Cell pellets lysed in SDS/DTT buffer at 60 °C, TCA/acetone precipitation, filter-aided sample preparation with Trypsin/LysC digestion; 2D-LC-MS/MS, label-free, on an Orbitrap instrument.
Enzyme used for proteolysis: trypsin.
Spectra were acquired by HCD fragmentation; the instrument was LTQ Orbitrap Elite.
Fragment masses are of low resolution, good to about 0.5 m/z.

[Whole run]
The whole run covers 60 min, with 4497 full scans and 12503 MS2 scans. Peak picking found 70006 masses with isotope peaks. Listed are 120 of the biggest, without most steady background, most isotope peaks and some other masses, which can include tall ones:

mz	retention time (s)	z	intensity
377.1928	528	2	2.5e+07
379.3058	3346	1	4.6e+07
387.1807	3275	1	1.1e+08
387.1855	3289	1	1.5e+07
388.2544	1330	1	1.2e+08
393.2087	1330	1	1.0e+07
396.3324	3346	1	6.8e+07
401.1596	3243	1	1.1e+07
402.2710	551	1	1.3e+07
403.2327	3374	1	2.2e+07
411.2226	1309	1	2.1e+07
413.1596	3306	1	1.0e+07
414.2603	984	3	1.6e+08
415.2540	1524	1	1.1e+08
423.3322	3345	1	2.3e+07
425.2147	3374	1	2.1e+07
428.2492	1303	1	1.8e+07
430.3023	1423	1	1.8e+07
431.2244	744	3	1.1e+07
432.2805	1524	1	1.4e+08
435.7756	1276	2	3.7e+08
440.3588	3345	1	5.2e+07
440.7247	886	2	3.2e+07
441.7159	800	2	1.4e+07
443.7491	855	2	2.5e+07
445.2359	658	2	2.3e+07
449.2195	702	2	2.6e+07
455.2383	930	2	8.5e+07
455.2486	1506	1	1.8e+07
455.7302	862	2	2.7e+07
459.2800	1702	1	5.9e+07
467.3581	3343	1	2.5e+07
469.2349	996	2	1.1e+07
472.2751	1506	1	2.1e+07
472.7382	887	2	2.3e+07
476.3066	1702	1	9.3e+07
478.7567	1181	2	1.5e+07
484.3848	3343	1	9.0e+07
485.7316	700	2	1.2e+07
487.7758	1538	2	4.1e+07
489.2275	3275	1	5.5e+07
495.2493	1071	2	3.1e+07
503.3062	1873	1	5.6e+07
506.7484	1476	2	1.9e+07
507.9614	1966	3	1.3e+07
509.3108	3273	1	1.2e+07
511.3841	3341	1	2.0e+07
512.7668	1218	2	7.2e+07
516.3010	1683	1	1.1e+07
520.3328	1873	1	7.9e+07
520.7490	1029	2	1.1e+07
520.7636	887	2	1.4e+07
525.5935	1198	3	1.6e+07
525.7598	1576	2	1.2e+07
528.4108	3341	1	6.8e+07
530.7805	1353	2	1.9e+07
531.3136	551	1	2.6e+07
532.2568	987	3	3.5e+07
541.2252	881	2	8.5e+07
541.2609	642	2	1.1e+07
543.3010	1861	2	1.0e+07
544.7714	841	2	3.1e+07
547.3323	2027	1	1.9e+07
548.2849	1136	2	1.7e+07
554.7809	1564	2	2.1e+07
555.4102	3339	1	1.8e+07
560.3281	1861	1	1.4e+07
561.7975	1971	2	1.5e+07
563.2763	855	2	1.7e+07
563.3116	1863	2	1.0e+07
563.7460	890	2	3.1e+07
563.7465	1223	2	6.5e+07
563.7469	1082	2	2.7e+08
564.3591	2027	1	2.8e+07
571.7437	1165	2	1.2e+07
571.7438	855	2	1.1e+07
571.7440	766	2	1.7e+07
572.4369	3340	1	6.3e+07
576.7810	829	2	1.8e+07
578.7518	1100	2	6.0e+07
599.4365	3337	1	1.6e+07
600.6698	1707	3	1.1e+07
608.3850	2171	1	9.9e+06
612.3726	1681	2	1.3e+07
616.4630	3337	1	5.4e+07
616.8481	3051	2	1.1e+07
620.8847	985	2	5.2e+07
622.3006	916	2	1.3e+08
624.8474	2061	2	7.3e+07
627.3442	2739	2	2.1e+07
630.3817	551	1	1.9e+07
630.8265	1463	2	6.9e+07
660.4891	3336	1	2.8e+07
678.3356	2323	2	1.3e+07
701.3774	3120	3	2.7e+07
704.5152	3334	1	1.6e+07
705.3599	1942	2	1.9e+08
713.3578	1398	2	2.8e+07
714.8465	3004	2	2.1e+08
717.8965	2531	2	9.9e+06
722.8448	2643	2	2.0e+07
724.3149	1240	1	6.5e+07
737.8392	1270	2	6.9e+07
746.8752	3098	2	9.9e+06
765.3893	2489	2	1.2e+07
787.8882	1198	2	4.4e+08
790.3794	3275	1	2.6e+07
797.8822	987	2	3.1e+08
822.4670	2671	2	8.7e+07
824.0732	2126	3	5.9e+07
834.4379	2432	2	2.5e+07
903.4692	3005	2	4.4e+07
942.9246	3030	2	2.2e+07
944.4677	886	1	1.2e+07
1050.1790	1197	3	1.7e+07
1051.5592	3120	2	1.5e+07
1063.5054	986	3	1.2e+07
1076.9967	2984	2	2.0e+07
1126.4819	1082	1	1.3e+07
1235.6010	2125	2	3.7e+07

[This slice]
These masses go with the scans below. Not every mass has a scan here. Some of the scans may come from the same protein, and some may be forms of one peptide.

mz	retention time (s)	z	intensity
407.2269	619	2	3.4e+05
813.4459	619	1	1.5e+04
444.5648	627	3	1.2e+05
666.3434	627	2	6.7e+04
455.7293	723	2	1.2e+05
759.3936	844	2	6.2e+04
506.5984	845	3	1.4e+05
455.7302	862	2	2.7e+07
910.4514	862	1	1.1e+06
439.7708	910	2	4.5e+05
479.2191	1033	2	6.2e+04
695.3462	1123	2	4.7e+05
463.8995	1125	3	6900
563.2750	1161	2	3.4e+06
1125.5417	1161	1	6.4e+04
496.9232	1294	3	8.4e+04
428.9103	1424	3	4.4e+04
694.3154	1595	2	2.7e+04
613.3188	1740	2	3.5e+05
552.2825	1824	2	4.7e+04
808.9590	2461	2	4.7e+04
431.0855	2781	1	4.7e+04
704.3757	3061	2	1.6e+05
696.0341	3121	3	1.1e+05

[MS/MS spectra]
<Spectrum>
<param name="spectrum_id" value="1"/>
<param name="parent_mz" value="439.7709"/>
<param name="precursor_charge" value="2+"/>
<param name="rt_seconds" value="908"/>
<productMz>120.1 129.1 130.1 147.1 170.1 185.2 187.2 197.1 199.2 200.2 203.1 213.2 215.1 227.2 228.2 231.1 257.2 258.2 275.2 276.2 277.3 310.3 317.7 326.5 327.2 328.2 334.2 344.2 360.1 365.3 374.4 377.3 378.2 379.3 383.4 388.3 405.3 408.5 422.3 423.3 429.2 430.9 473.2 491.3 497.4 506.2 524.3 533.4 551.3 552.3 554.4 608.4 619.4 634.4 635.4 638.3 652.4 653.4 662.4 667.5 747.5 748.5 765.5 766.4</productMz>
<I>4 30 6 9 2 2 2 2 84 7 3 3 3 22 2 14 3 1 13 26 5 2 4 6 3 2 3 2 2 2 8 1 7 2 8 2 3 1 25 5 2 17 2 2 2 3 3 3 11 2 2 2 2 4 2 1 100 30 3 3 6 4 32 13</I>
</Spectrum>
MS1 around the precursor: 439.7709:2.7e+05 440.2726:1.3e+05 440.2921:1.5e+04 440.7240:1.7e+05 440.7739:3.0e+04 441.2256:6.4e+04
Identified fragments:
y1	147.1
y2	275.2
y3	422.3
y4	551.3
y4++	276.2
y5	652.4
y6	765.5
b2	227.2
b3	328.2
y1-H2O	129.1
y2-H2O	257.2
y3-NH3	405.3
y4-H2O	533.4
y5-H2O	634.4
a2	199.2
prec-H2O++	430.9
F immonium	120.1
y3 13C	423.3
y4 13C	552.3
y5 13C	653.4
y6 13C	766.4
Assignment: LLTEFKK
Certainty: 0.90
Next best: none close
From: Uncharacterized protein (Ccel_1170, B8I027)

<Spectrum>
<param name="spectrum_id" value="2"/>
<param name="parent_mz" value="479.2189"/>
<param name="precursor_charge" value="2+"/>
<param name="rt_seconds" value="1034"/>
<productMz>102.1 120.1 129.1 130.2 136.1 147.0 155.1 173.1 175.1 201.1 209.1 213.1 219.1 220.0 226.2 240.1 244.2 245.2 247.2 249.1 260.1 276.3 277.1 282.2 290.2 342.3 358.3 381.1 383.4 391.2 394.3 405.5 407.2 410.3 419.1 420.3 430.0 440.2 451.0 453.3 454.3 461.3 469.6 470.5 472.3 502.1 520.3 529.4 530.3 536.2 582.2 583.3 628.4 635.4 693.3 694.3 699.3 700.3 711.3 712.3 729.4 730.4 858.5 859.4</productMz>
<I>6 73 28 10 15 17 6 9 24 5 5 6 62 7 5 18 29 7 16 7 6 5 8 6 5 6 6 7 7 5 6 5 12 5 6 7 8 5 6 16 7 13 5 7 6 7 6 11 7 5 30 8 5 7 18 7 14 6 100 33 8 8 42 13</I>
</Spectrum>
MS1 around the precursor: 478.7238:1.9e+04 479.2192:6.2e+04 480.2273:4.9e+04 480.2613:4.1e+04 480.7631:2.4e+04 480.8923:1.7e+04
Identified fragments:
y1	175.1
y2	290.2
y3	453.3
y4	582.2
y5	711.3
y6	858.5
y6++	430.0
b2	247.2
y5-H2O	693.3
b3-H2O	358.3
a2	219.1
F immonium	120.1
Y immonium	136.1
y4 13C	583.3
y5 13C	712.3
y6 13C	859.4
Assignment: VFEEYDR
Certainty: 0.95
Next best: none close
From: tRNA pseudouridine synthase B (truB, B8I6F0)

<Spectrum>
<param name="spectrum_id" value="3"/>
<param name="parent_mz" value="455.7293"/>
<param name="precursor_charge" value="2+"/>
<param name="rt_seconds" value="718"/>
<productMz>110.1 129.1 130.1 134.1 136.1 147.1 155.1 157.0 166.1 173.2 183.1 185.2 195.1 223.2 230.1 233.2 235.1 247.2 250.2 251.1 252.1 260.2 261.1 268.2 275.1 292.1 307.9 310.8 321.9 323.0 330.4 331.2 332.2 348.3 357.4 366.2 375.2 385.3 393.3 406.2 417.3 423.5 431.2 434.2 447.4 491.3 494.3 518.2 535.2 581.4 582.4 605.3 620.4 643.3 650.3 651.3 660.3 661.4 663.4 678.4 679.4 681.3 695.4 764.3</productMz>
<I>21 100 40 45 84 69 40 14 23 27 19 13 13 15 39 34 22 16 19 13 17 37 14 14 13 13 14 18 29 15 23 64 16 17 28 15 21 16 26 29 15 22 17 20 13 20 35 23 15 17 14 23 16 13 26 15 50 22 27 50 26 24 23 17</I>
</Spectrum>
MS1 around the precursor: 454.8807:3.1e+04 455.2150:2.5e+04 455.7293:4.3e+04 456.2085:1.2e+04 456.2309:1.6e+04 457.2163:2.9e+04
Identified fragments:
y1	134.1
y2	233.2
y5	518.2
y6	681.3
b2	230.1
b3	393.3
b6	678.4
b3-H2O	375.2
b6-H2O	660.3
Y immonium	136.1
b6 13C	679.4
Assignment: TKYPSTVD
Certainty: 0.90
Next best: none close
From: cellulase (Ccel_1809, B8I316)

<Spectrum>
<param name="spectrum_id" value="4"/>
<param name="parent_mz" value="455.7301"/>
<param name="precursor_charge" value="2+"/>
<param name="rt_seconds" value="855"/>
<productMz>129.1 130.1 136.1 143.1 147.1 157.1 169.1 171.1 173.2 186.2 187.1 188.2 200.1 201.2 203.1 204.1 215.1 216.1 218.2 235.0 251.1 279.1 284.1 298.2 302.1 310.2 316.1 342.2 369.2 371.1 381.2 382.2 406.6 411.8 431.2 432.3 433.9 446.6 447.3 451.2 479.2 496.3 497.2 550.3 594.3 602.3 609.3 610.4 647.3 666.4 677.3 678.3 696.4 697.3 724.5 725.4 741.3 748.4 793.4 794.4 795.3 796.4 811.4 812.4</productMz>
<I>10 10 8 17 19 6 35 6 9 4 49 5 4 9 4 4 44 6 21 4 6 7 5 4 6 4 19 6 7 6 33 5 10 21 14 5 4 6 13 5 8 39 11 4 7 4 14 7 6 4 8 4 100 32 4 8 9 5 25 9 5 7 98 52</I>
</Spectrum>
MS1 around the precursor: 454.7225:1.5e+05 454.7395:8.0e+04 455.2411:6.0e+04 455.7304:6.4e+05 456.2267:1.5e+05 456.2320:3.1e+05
Identified fragments:
y1	147.1
y2	218.2
y3	381.2
y4	496.3
y5	609.3
y6	696.4
y7	811.4
y7++	406.6
b2	215.1
b3	302.1
y1-H2O	129.1
y1-NH3	130.1
y2-H2O	200.1
y2-NH3	201.2
y7-H2O	793.4
b3-H2O	284.1
a2	187.1
Y immonium	136.1
y3 13C	382.2
y4 13C	497.2
y5 13C	610.4
y6 13C	697.3
y7 13C	812.4
Assignment: VDSIDYAK
Certainty: 0.99
Next best: none close
From: cellulase (Ccel_1809, B8I316)

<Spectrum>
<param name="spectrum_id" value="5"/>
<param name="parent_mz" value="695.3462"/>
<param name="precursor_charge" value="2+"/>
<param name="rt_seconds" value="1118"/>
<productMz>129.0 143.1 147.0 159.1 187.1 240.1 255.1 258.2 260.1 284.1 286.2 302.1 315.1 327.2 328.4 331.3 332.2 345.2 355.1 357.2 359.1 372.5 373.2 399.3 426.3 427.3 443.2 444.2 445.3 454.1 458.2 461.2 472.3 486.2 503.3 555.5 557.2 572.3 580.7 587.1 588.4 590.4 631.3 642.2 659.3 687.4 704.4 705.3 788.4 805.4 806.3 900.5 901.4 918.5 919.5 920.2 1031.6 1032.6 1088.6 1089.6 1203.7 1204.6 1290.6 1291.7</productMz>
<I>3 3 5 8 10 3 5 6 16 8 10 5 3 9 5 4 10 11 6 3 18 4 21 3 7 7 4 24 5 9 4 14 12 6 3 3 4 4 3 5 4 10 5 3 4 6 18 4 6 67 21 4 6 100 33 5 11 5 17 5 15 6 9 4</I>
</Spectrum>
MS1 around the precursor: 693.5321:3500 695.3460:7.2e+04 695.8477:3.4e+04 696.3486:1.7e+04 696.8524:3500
Identified fragments:
y1	147.0
y3	332.2
y4	461.2
y5	590.4
y6	704.4
y7	805.4
y8	918.5
y9	1031.6
y10	1088.6
y11	1203.7
y12	1290.6
b2	187.1
b3	302.1
b4	359.1
b5	472.3
y2-NH3	258.2
y4-H2O	443.2
y5-H2O	572.3
y6-NH3	687.4
y7-NH3	788.4
y8-H2O	900.5
b3-H2O	284.1
b5-H2O	454.1
a2	159.1
a4	331.3
y4-NH3 or a5	444.2
y6 13C	705.3
y7 13C	806.3
y8 13C	919.5
y9 13C	1032.6
y10 13C	1089.6
y11 13C	1204.6
y12 13C	1291.7
Assignment: VSDGIITNEEGQK
Certainty: 0.99
Next best: none close
From: Uncharacterized protein (Ccel_1170, B8I027)

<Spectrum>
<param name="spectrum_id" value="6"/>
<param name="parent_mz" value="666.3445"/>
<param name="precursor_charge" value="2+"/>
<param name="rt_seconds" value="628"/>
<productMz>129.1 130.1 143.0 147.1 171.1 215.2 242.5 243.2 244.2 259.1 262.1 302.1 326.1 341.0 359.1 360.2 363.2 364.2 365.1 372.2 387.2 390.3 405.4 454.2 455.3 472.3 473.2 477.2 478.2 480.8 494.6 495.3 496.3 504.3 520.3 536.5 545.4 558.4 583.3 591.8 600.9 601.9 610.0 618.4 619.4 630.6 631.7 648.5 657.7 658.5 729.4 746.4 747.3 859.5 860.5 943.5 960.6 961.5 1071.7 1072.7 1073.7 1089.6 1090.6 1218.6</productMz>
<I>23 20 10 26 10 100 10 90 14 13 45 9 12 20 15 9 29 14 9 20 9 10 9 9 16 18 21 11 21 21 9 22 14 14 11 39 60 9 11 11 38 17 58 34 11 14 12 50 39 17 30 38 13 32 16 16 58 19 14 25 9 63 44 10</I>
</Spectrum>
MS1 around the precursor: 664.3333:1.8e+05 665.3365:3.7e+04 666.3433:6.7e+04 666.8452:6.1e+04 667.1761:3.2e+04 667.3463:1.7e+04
Identified fragments:
y1	147.1
y2	262.1
y3	390.3
y4	504.3
y5	618.4
y6	746.4
y7	859.5
y8	960.6
y8++	480.8
y9	1089.6
y9++	545.4
y10	1218.6
y10++	610.0
b2	243.2
b3	372.2
b4	473.2
y1-H2O	129.1
y6-NH3	729.4
y8-NH3	943.5
b4-H2O	455.3
a2	215.2
prec-H2O++	657.7
y5 13C	619.4
y6 13C	747.3
y7 13C	860.5
y8 13C	961.5
y9 13C	1090.6
Assignment: LEETLQNNKDK
Certainty: 0.99
Next best: none close
From: Aminotransferase class-III (Ccel_3259, B8I0Z2)

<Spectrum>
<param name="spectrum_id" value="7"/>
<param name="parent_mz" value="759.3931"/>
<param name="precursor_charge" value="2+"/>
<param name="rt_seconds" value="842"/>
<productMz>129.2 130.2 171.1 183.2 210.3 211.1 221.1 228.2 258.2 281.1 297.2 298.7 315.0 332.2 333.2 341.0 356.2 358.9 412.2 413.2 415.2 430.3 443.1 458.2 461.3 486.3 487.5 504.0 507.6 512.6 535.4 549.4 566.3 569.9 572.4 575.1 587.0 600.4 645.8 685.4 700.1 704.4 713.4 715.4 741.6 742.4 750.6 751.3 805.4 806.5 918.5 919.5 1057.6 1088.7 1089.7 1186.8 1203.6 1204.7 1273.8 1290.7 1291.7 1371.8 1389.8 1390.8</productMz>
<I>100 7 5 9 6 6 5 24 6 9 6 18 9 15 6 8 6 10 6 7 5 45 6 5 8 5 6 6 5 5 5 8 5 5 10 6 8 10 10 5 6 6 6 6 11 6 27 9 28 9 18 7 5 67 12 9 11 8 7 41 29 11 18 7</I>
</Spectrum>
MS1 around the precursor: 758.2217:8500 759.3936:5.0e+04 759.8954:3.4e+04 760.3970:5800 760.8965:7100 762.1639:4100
Relative to scan 5, this peptide measures about 128.09 Da heavier. Shared peaks include scan 5's y3, y4, y6, y7, y8, y10, y11 and y12. Moved by the same mass: that scan's b3 to 430.3 (b4 here), b5 to 600.4 (b6 here).
Identified fragments:
y3	332.2
y4	461.3
y6	704.4
y7	805.4
y8	918.5
y10	1088.7
y11	1203.6
y12	1290.7
y12++	645.8
y13	1389.8
b2	228.2
b4	430.3
b6	600.4
b7	713.4
b10	1057.6
b11	1186.8
b13	1371.8
y1-H2O	129.2
y2-NH3	258.2
b2-H2O	210.3
b2-NH3	211.1
b3-H2O	297.2
b4-H2O	412.2
b4-NH3	413.2
a6	572.4
a7	685.4
prec-H2O++	750.6
y7 13C	806.5
y8 13C	919.5
y10 13C	1089.7
y11 13C	1204.7
y12 13C	1291.7
y13 13C	1390.8
Assignment: KVSDGIITNEEGQK
Certainty: 0.99
Next best: none close
From: Uncharacterized protein (Ccel_1170, B8I027)

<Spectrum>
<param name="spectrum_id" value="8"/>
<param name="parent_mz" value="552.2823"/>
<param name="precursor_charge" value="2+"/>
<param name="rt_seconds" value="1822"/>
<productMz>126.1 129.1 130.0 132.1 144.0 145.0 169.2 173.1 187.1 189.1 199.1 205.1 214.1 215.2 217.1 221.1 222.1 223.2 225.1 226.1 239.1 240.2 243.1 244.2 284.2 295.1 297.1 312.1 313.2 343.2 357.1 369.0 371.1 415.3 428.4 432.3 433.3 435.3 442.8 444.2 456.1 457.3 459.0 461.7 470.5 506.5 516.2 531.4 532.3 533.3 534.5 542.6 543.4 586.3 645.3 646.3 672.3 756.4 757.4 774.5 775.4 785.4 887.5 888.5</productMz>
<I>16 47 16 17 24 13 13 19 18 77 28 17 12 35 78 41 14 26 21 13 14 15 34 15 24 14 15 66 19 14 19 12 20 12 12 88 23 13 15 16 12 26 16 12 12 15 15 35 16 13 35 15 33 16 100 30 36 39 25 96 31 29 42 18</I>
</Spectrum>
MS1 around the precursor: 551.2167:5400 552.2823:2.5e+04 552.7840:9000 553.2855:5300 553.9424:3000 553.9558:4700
Identified fragments:
y1	132.1
y4	432.3
y5	531.4
y6	645.3
y7	774.5
y8	887.5
y8++	444.2
b2	217.1
b6	672.3
b2-H2O	199.1
b3-H2O	312.1
y2 or a2	189.1
prec-H2O++	543.4
y4 13C	433.3
y5 13C	532.3
y6 13C	646.3
y7 13C	775.4
y8 13C	888.5
Assignment: DTLENVKDGL
Certainty: 0.99
Next best: none close
From: General stress protein (Ccel_1336, B8I192)

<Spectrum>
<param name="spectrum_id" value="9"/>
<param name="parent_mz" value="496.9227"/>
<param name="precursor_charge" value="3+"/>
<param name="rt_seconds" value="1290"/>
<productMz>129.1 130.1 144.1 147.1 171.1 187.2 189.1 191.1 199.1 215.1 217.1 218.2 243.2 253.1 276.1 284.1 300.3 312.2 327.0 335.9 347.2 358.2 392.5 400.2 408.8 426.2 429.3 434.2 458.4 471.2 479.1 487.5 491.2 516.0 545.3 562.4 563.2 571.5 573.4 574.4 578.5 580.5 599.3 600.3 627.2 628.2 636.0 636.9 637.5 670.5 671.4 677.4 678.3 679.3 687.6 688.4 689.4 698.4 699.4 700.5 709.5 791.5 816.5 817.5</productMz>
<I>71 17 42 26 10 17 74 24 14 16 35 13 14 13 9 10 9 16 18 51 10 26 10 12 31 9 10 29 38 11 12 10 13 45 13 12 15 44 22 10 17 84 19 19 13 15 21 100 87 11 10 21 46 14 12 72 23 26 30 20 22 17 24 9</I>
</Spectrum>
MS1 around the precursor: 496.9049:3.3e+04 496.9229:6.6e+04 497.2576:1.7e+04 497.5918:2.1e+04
Identified fragments:
y1	147.1
y2	218.2
y6	573.4
y7	688.4
y8	816.5
y8++	408.8
y9++	458.4
y10++	516.0
y11++	580.5
y13++	687.6
b2	217.1
b9++	487.5
y1-H2O	129.1
b2-H2O	199.1
b3-H2O	312.2
a2	189.1
prec-H2O+++	491.2
y6 13C	574.4
y7 13C	689.4
y8 13C	817.5
Assignment: DTLEN[Deamidated]VKDGLNAAK
Certainty: 0.95
Next best: none close
From: General stress protein (Ccel_1336, B8I192)

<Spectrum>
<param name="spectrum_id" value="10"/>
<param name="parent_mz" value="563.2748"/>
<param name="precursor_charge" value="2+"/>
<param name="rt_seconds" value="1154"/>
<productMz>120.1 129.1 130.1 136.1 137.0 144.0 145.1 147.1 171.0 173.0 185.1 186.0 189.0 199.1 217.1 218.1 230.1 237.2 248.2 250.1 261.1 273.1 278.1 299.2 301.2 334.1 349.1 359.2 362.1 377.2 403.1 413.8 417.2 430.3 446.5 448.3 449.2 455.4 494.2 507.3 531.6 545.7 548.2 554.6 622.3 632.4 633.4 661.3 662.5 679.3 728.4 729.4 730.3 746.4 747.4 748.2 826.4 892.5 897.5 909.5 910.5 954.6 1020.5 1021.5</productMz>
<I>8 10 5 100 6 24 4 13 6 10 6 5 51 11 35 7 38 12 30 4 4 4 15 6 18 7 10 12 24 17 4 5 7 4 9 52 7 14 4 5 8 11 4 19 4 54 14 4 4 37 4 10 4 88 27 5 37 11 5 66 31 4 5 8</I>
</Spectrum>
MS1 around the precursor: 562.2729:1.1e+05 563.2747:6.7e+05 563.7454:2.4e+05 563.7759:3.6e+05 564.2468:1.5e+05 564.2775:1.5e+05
Identified fragments:
y1	147.1
y2	248.2
y3	377.2
y4	448.3
y6	632.4
y7	746.4
y8	909.5
y8++	455.4
b2	217.1
b4	494.2
y1-H2O	129.1
y3-H2O	359.2
y4-H2O	430.3
y7-H2O	728.4
y7-NH3	729.4
y8-NH3	892.5
y8-H2O++	446.5
b2-H2O	199.1
b3-H2O	362.1
b5-NH3	548.2
b6-NH3	661.3
a2	189.0
Y immonium	136.1
y4 13C	449.2
y6 13C	633.4
y7-NH3 13C	730.3
y7 13C	747.4
y8 13C	910.5
Assignment: DTYNALAETK
Certainty: 0.99
Next best: none close
From: Minor structural GP20 protein (Ccel_3292, B8I125)

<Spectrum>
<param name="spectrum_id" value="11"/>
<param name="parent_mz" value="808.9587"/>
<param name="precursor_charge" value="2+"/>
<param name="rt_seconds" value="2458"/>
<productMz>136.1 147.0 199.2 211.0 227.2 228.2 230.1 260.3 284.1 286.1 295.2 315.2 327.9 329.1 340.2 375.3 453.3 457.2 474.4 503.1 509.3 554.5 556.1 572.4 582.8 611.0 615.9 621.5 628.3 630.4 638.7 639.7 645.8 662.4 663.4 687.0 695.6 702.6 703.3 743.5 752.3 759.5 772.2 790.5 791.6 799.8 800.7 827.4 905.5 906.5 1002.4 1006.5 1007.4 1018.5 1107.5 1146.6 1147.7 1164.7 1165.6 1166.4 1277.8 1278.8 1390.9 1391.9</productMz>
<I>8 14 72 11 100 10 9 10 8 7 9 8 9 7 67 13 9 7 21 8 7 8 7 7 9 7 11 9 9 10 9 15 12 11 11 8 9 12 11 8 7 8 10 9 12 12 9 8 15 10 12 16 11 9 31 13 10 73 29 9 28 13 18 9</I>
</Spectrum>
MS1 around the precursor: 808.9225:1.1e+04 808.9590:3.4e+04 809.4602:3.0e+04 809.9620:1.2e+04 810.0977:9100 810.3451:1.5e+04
Identified fragments:
y1	147.0
y2	260.3
y3	375.3
y4	474.4
y6	662.4
y7	790.5
y8	905.5
y9	1006.5
y10	1107.5
y10++	554.5
y11	1164.7
y11++	582.8
y12	1277.8
y13	1390.9
y14++	752.3
b2	227.2
b3	340.2
b4	453.3
b8	827.4
y4-NH3	457.2
y11-H2O	1146.6
y14-H2O++	743.5
a2	199.2
prec-H2O++	799.8
y8 13C	906.5
y9 13C	1007.4
y11-H2O 13C	1147.7
y11 13C	1165.6
y12 13C	1278.8
y13 13C	1391.9
Assignment: IILLGTTDQSTVN[Deamidated]IK
Certainty: 0.98
Next best: none close
From: cellulase (Ccel_1809, B8I316)

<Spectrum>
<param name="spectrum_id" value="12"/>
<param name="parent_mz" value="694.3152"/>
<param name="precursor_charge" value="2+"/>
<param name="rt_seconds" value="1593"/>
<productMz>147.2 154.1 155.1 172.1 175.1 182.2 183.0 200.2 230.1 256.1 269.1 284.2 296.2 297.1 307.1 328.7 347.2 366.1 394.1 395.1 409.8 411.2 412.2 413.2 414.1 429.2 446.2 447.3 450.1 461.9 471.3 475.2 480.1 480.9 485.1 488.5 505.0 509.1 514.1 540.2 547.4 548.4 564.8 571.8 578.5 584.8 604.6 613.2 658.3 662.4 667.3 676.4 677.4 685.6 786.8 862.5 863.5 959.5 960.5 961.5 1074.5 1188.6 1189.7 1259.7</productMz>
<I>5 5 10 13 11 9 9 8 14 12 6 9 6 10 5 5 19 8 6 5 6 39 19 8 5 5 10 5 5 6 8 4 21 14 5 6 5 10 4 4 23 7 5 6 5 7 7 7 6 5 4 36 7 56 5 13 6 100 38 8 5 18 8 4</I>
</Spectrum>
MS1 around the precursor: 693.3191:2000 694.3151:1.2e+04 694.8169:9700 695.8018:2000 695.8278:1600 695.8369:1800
Identified fragments:
y1	175.1
y3	347.2
y4	446.2
y5	547.4
y6	676.4
y7	862.5
y8	959.5
y9	1074.5
y11	1188.6
y12	1259.7
b2	200.2
b5	429.2
y6-H2O	658.3
b2-H2O	182.2
b2-NH3	183.0
b4-H2O	296.2
b4-NH3	297.1
b5-H2O	411.2
a2	172.1
prec-H2O++	685.6
y5 13C	548.4
y6 13C	677.4
y7 13C	863.5
y8 13C	960.5
y11 13C	1189.7
Assignment: QAGGDPWETVGDR
Certainty: 0.99
Next best: none close
From: Ribosomal protein S1, putative (DVU_1469, Q72C15, Nitratidesulfovibrio vulgaris)

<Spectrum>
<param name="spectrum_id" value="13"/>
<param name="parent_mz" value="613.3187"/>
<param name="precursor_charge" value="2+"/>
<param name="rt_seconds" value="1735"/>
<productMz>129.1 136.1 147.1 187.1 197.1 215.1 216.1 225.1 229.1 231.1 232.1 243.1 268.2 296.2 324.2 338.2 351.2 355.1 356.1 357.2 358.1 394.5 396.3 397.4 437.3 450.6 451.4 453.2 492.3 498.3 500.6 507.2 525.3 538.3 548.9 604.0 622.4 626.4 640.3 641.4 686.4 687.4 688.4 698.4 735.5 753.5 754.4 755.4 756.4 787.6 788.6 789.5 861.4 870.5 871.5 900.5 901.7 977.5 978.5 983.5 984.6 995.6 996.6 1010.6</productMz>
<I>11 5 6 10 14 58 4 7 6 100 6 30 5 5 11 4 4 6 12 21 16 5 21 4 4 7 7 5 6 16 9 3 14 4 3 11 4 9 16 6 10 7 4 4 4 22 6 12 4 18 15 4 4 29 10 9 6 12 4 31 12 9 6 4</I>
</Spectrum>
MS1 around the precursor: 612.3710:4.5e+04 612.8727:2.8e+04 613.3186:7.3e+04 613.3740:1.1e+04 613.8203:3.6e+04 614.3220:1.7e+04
Identified fragments:
y2	231.1
y5	498.3
y6	626.4
y7	755.4
y8	870.5
y9	983.5
y9++	492.3
y10++	548.9
b2	243.1
b3	356.1
b9	995.6
b2-H2O	225.1
b3-H2O	338.2
b4-H2O	453.2
b9-H2O	977.5
a2	215.1
y7 13C	756.4
y8 13C	871.5
y9 13C	984.6
b9 13C	996.6
Assignment: EIIDEKPGIPD
Certainty: 0.99
Next best: none close
From: cellulase (Ccel_1809, B8I316)

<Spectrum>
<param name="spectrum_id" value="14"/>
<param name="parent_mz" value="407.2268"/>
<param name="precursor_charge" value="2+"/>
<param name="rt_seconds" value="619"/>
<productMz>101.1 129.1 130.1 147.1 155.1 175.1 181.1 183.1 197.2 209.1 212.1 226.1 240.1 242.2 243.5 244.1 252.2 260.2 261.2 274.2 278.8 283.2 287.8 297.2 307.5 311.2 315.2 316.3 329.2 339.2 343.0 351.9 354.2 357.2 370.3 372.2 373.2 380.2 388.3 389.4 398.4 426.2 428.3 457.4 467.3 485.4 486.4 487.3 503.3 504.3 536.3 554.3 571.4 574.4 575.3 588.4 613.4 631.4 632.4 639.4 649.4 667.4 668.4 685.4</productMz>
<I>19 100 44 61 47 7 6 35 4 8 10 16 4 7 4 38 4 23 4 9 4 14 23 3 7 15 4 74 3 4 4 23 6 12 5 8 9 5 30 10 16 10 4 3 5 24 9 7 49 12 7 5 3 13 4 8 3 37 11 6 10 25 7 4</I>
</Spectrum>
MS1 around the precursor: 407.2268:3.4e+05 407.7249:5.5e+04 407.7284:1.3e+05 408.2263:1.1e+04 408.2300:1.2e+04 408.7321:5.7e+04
Identified fragments:
y1	147.1
y2	260.2
y3	388.3
y4	503.3
y4++	252.2
y5	574.4
y5++	287.8
y6	631.4
y6++	316.3
y7++	351.9
b2	183.1
b3	240.1
b4	311.2
b5	426.2
b6	554.3
b7	667.4
y1-H2O	129.1
y2-H2O	242.2
y3-H2O	370.3
y6-H2O	613.4
y7-NH3	685.4
b6-H2O	536.3
b7-H2O	649.4
a2	155.1
a3	212.1
a4	283.2
a7	639.4
prec-H2O++	398.4
y3 13C	389.4
y4 13C	504.3
y5 13C	575.3
y6 13C	632.4
b7 13C	668.4
Assignment: [Gln->pyro-Glu]-QAGADKIK
Certainty: 0.99
Next best: none close
From: Phage-associated protein (Ccel_3065, B8I925)

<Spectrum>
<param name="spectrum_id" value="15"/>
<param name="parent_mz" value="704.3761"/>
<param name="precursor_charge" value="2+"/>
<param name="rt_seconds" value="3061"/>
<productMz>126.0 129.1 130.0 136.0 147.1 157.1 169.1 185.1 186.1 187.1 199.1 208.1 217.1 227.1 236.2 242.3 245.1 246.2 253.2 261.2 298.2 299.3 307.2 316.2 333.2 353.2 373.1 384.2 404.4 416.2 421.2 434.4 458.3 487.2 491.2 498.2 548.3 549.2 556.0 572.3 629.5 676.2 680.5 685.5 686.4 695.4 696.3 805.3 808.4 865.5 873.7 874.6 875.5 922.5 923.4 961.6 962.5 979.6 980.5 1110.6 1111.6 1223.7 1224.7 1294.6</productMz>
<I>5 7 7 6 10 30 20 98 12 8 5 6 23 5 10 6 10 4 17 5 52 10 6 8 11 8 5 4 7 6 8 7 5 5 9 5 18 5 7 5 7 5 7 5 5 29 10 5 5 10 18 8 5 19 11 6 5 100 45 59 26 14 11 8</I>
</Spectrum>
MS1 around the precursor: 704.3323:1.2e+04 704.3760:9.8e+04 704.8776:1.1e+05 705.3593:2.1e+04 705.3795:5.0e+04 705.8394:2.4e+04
Identified fragments:
y1	147.1
y2	333.2
y3	434.4
y4	491.2
y5	548.3
y7	808.4
y8	865.5
y9	922.5
y10	979.6
y11	1110.6
y11++	556.0
y12	1223.7
y13	1294.6
b2	185.1
b3	298.2
y1-H2O	129.1
y2-NH3	316.2
y3-H2O	416.2
y10-H2O	961.6
a2	157.1
a5	458.3
a7	572.3
y5 13C	549.2
y9 13C	923.4
y10 13C	980.5
y11 13C	1111.6
y12 13C	1224.7
Assignment: IALMGGGIFGGTWK
Certainty: 0.99
Next best: none close
From: cellulase (Ccel_1809, B8I316)

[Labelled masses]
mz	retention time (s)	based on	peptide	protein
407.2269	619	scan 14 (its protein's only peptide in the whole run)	[Gln->pyro-Glu]-QAGADKIK	Phage-associated protein (B8I925) (rests on one peptide)
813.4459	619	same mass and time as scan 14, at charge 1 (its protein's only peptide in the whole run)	[Gln->pyro-Glu]-QAGADKIK	Phage-associated protein (B8I925) (rests on one peptide)
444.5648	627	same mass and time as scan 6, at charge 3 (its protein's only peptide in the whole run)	LEETLQNNKDK	Aminotransferase class-III (B8I0Z2) (rests on one peptide)
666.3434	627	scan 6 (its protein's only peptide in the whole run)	LEETLQNNKDK	Aminotransferase class-III (B8I0Z2) (rests on one peptide)
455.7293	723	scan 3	TKYPSTVD	cellulase (B8I316)
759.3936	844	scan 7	KVSDGIITNEEGQK	Uncharacterized protein (B8I027)
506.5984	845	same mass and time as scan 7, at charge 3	KVSDGIITNEEGQK	Uncharacterized protein (B8I027)
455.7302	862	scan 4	VDSIDYAK	cellulase (B8I316)
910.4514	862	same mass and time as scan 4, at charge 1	VDSIDYAK	cellulase (B8I316)
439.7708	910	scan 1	LLTEFKK	Uncharacterized protein (B8I027)
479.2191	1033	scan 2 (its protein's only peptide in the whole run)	VFEEYDR	truB (rests on one peptide)
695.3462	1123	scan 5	VSDGIITNEEGQK	Uncharacterized protein (B8I027)
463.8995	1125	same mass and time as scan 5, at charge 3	VSDGIITNEEGQK	Uncharacterized protein (B8I027)
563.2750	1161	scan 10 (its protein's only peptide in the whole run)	DTYNALAETK	Minor structural GP20 protein (B8I125) (rests on one peptide)
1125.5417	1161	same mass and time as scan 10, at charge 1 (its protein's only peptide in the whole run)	DTYNALAETK	Minor structural GP20 protein (B8I125) (rests on one peptide)
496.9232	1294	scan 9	DTLEN[Deamidated]VKDGLNAAK	General stress protein (B8I192)
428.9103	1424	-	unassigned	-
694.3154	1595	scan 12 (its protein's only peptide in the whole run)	QAGGDPWETVGDR	Ribosomal protein S1, putative (Q72C15) (rests on one peptide)
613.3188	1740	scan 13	EIIDEKPGIPD	cellulase (B8I316)
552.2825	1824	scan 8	DTLENVKDGL	General stress protein (B8I192)
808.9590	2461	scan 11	IILLGTTDQSTVN[Deamidated]IK	cellulase (B8I316)
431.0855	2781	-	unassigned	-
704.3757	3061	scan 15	IALMGGGIFGGTWK	cellulase (B8I316)
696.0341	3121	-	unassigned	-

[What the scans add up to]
- Scans 1, 5 and 7: 3 peptides of Uncharacterized protein (Ccel_1170, B8I027). These scans cover residues 122-142 of its 166 residues.
- Scans 3, 4, 11, 13 and 15: 5 peptides of cellulase (Ccel_1809, B8I316). These scans cover residues 61-68, 71-85, 118-125, 240-253 and 268-278 of its 316 residues.
- Scans 8 and 9: 2 peptides of General stress protein (Ccel_1336, B8I192). These scans cover residues 59-72 of its 105 residues.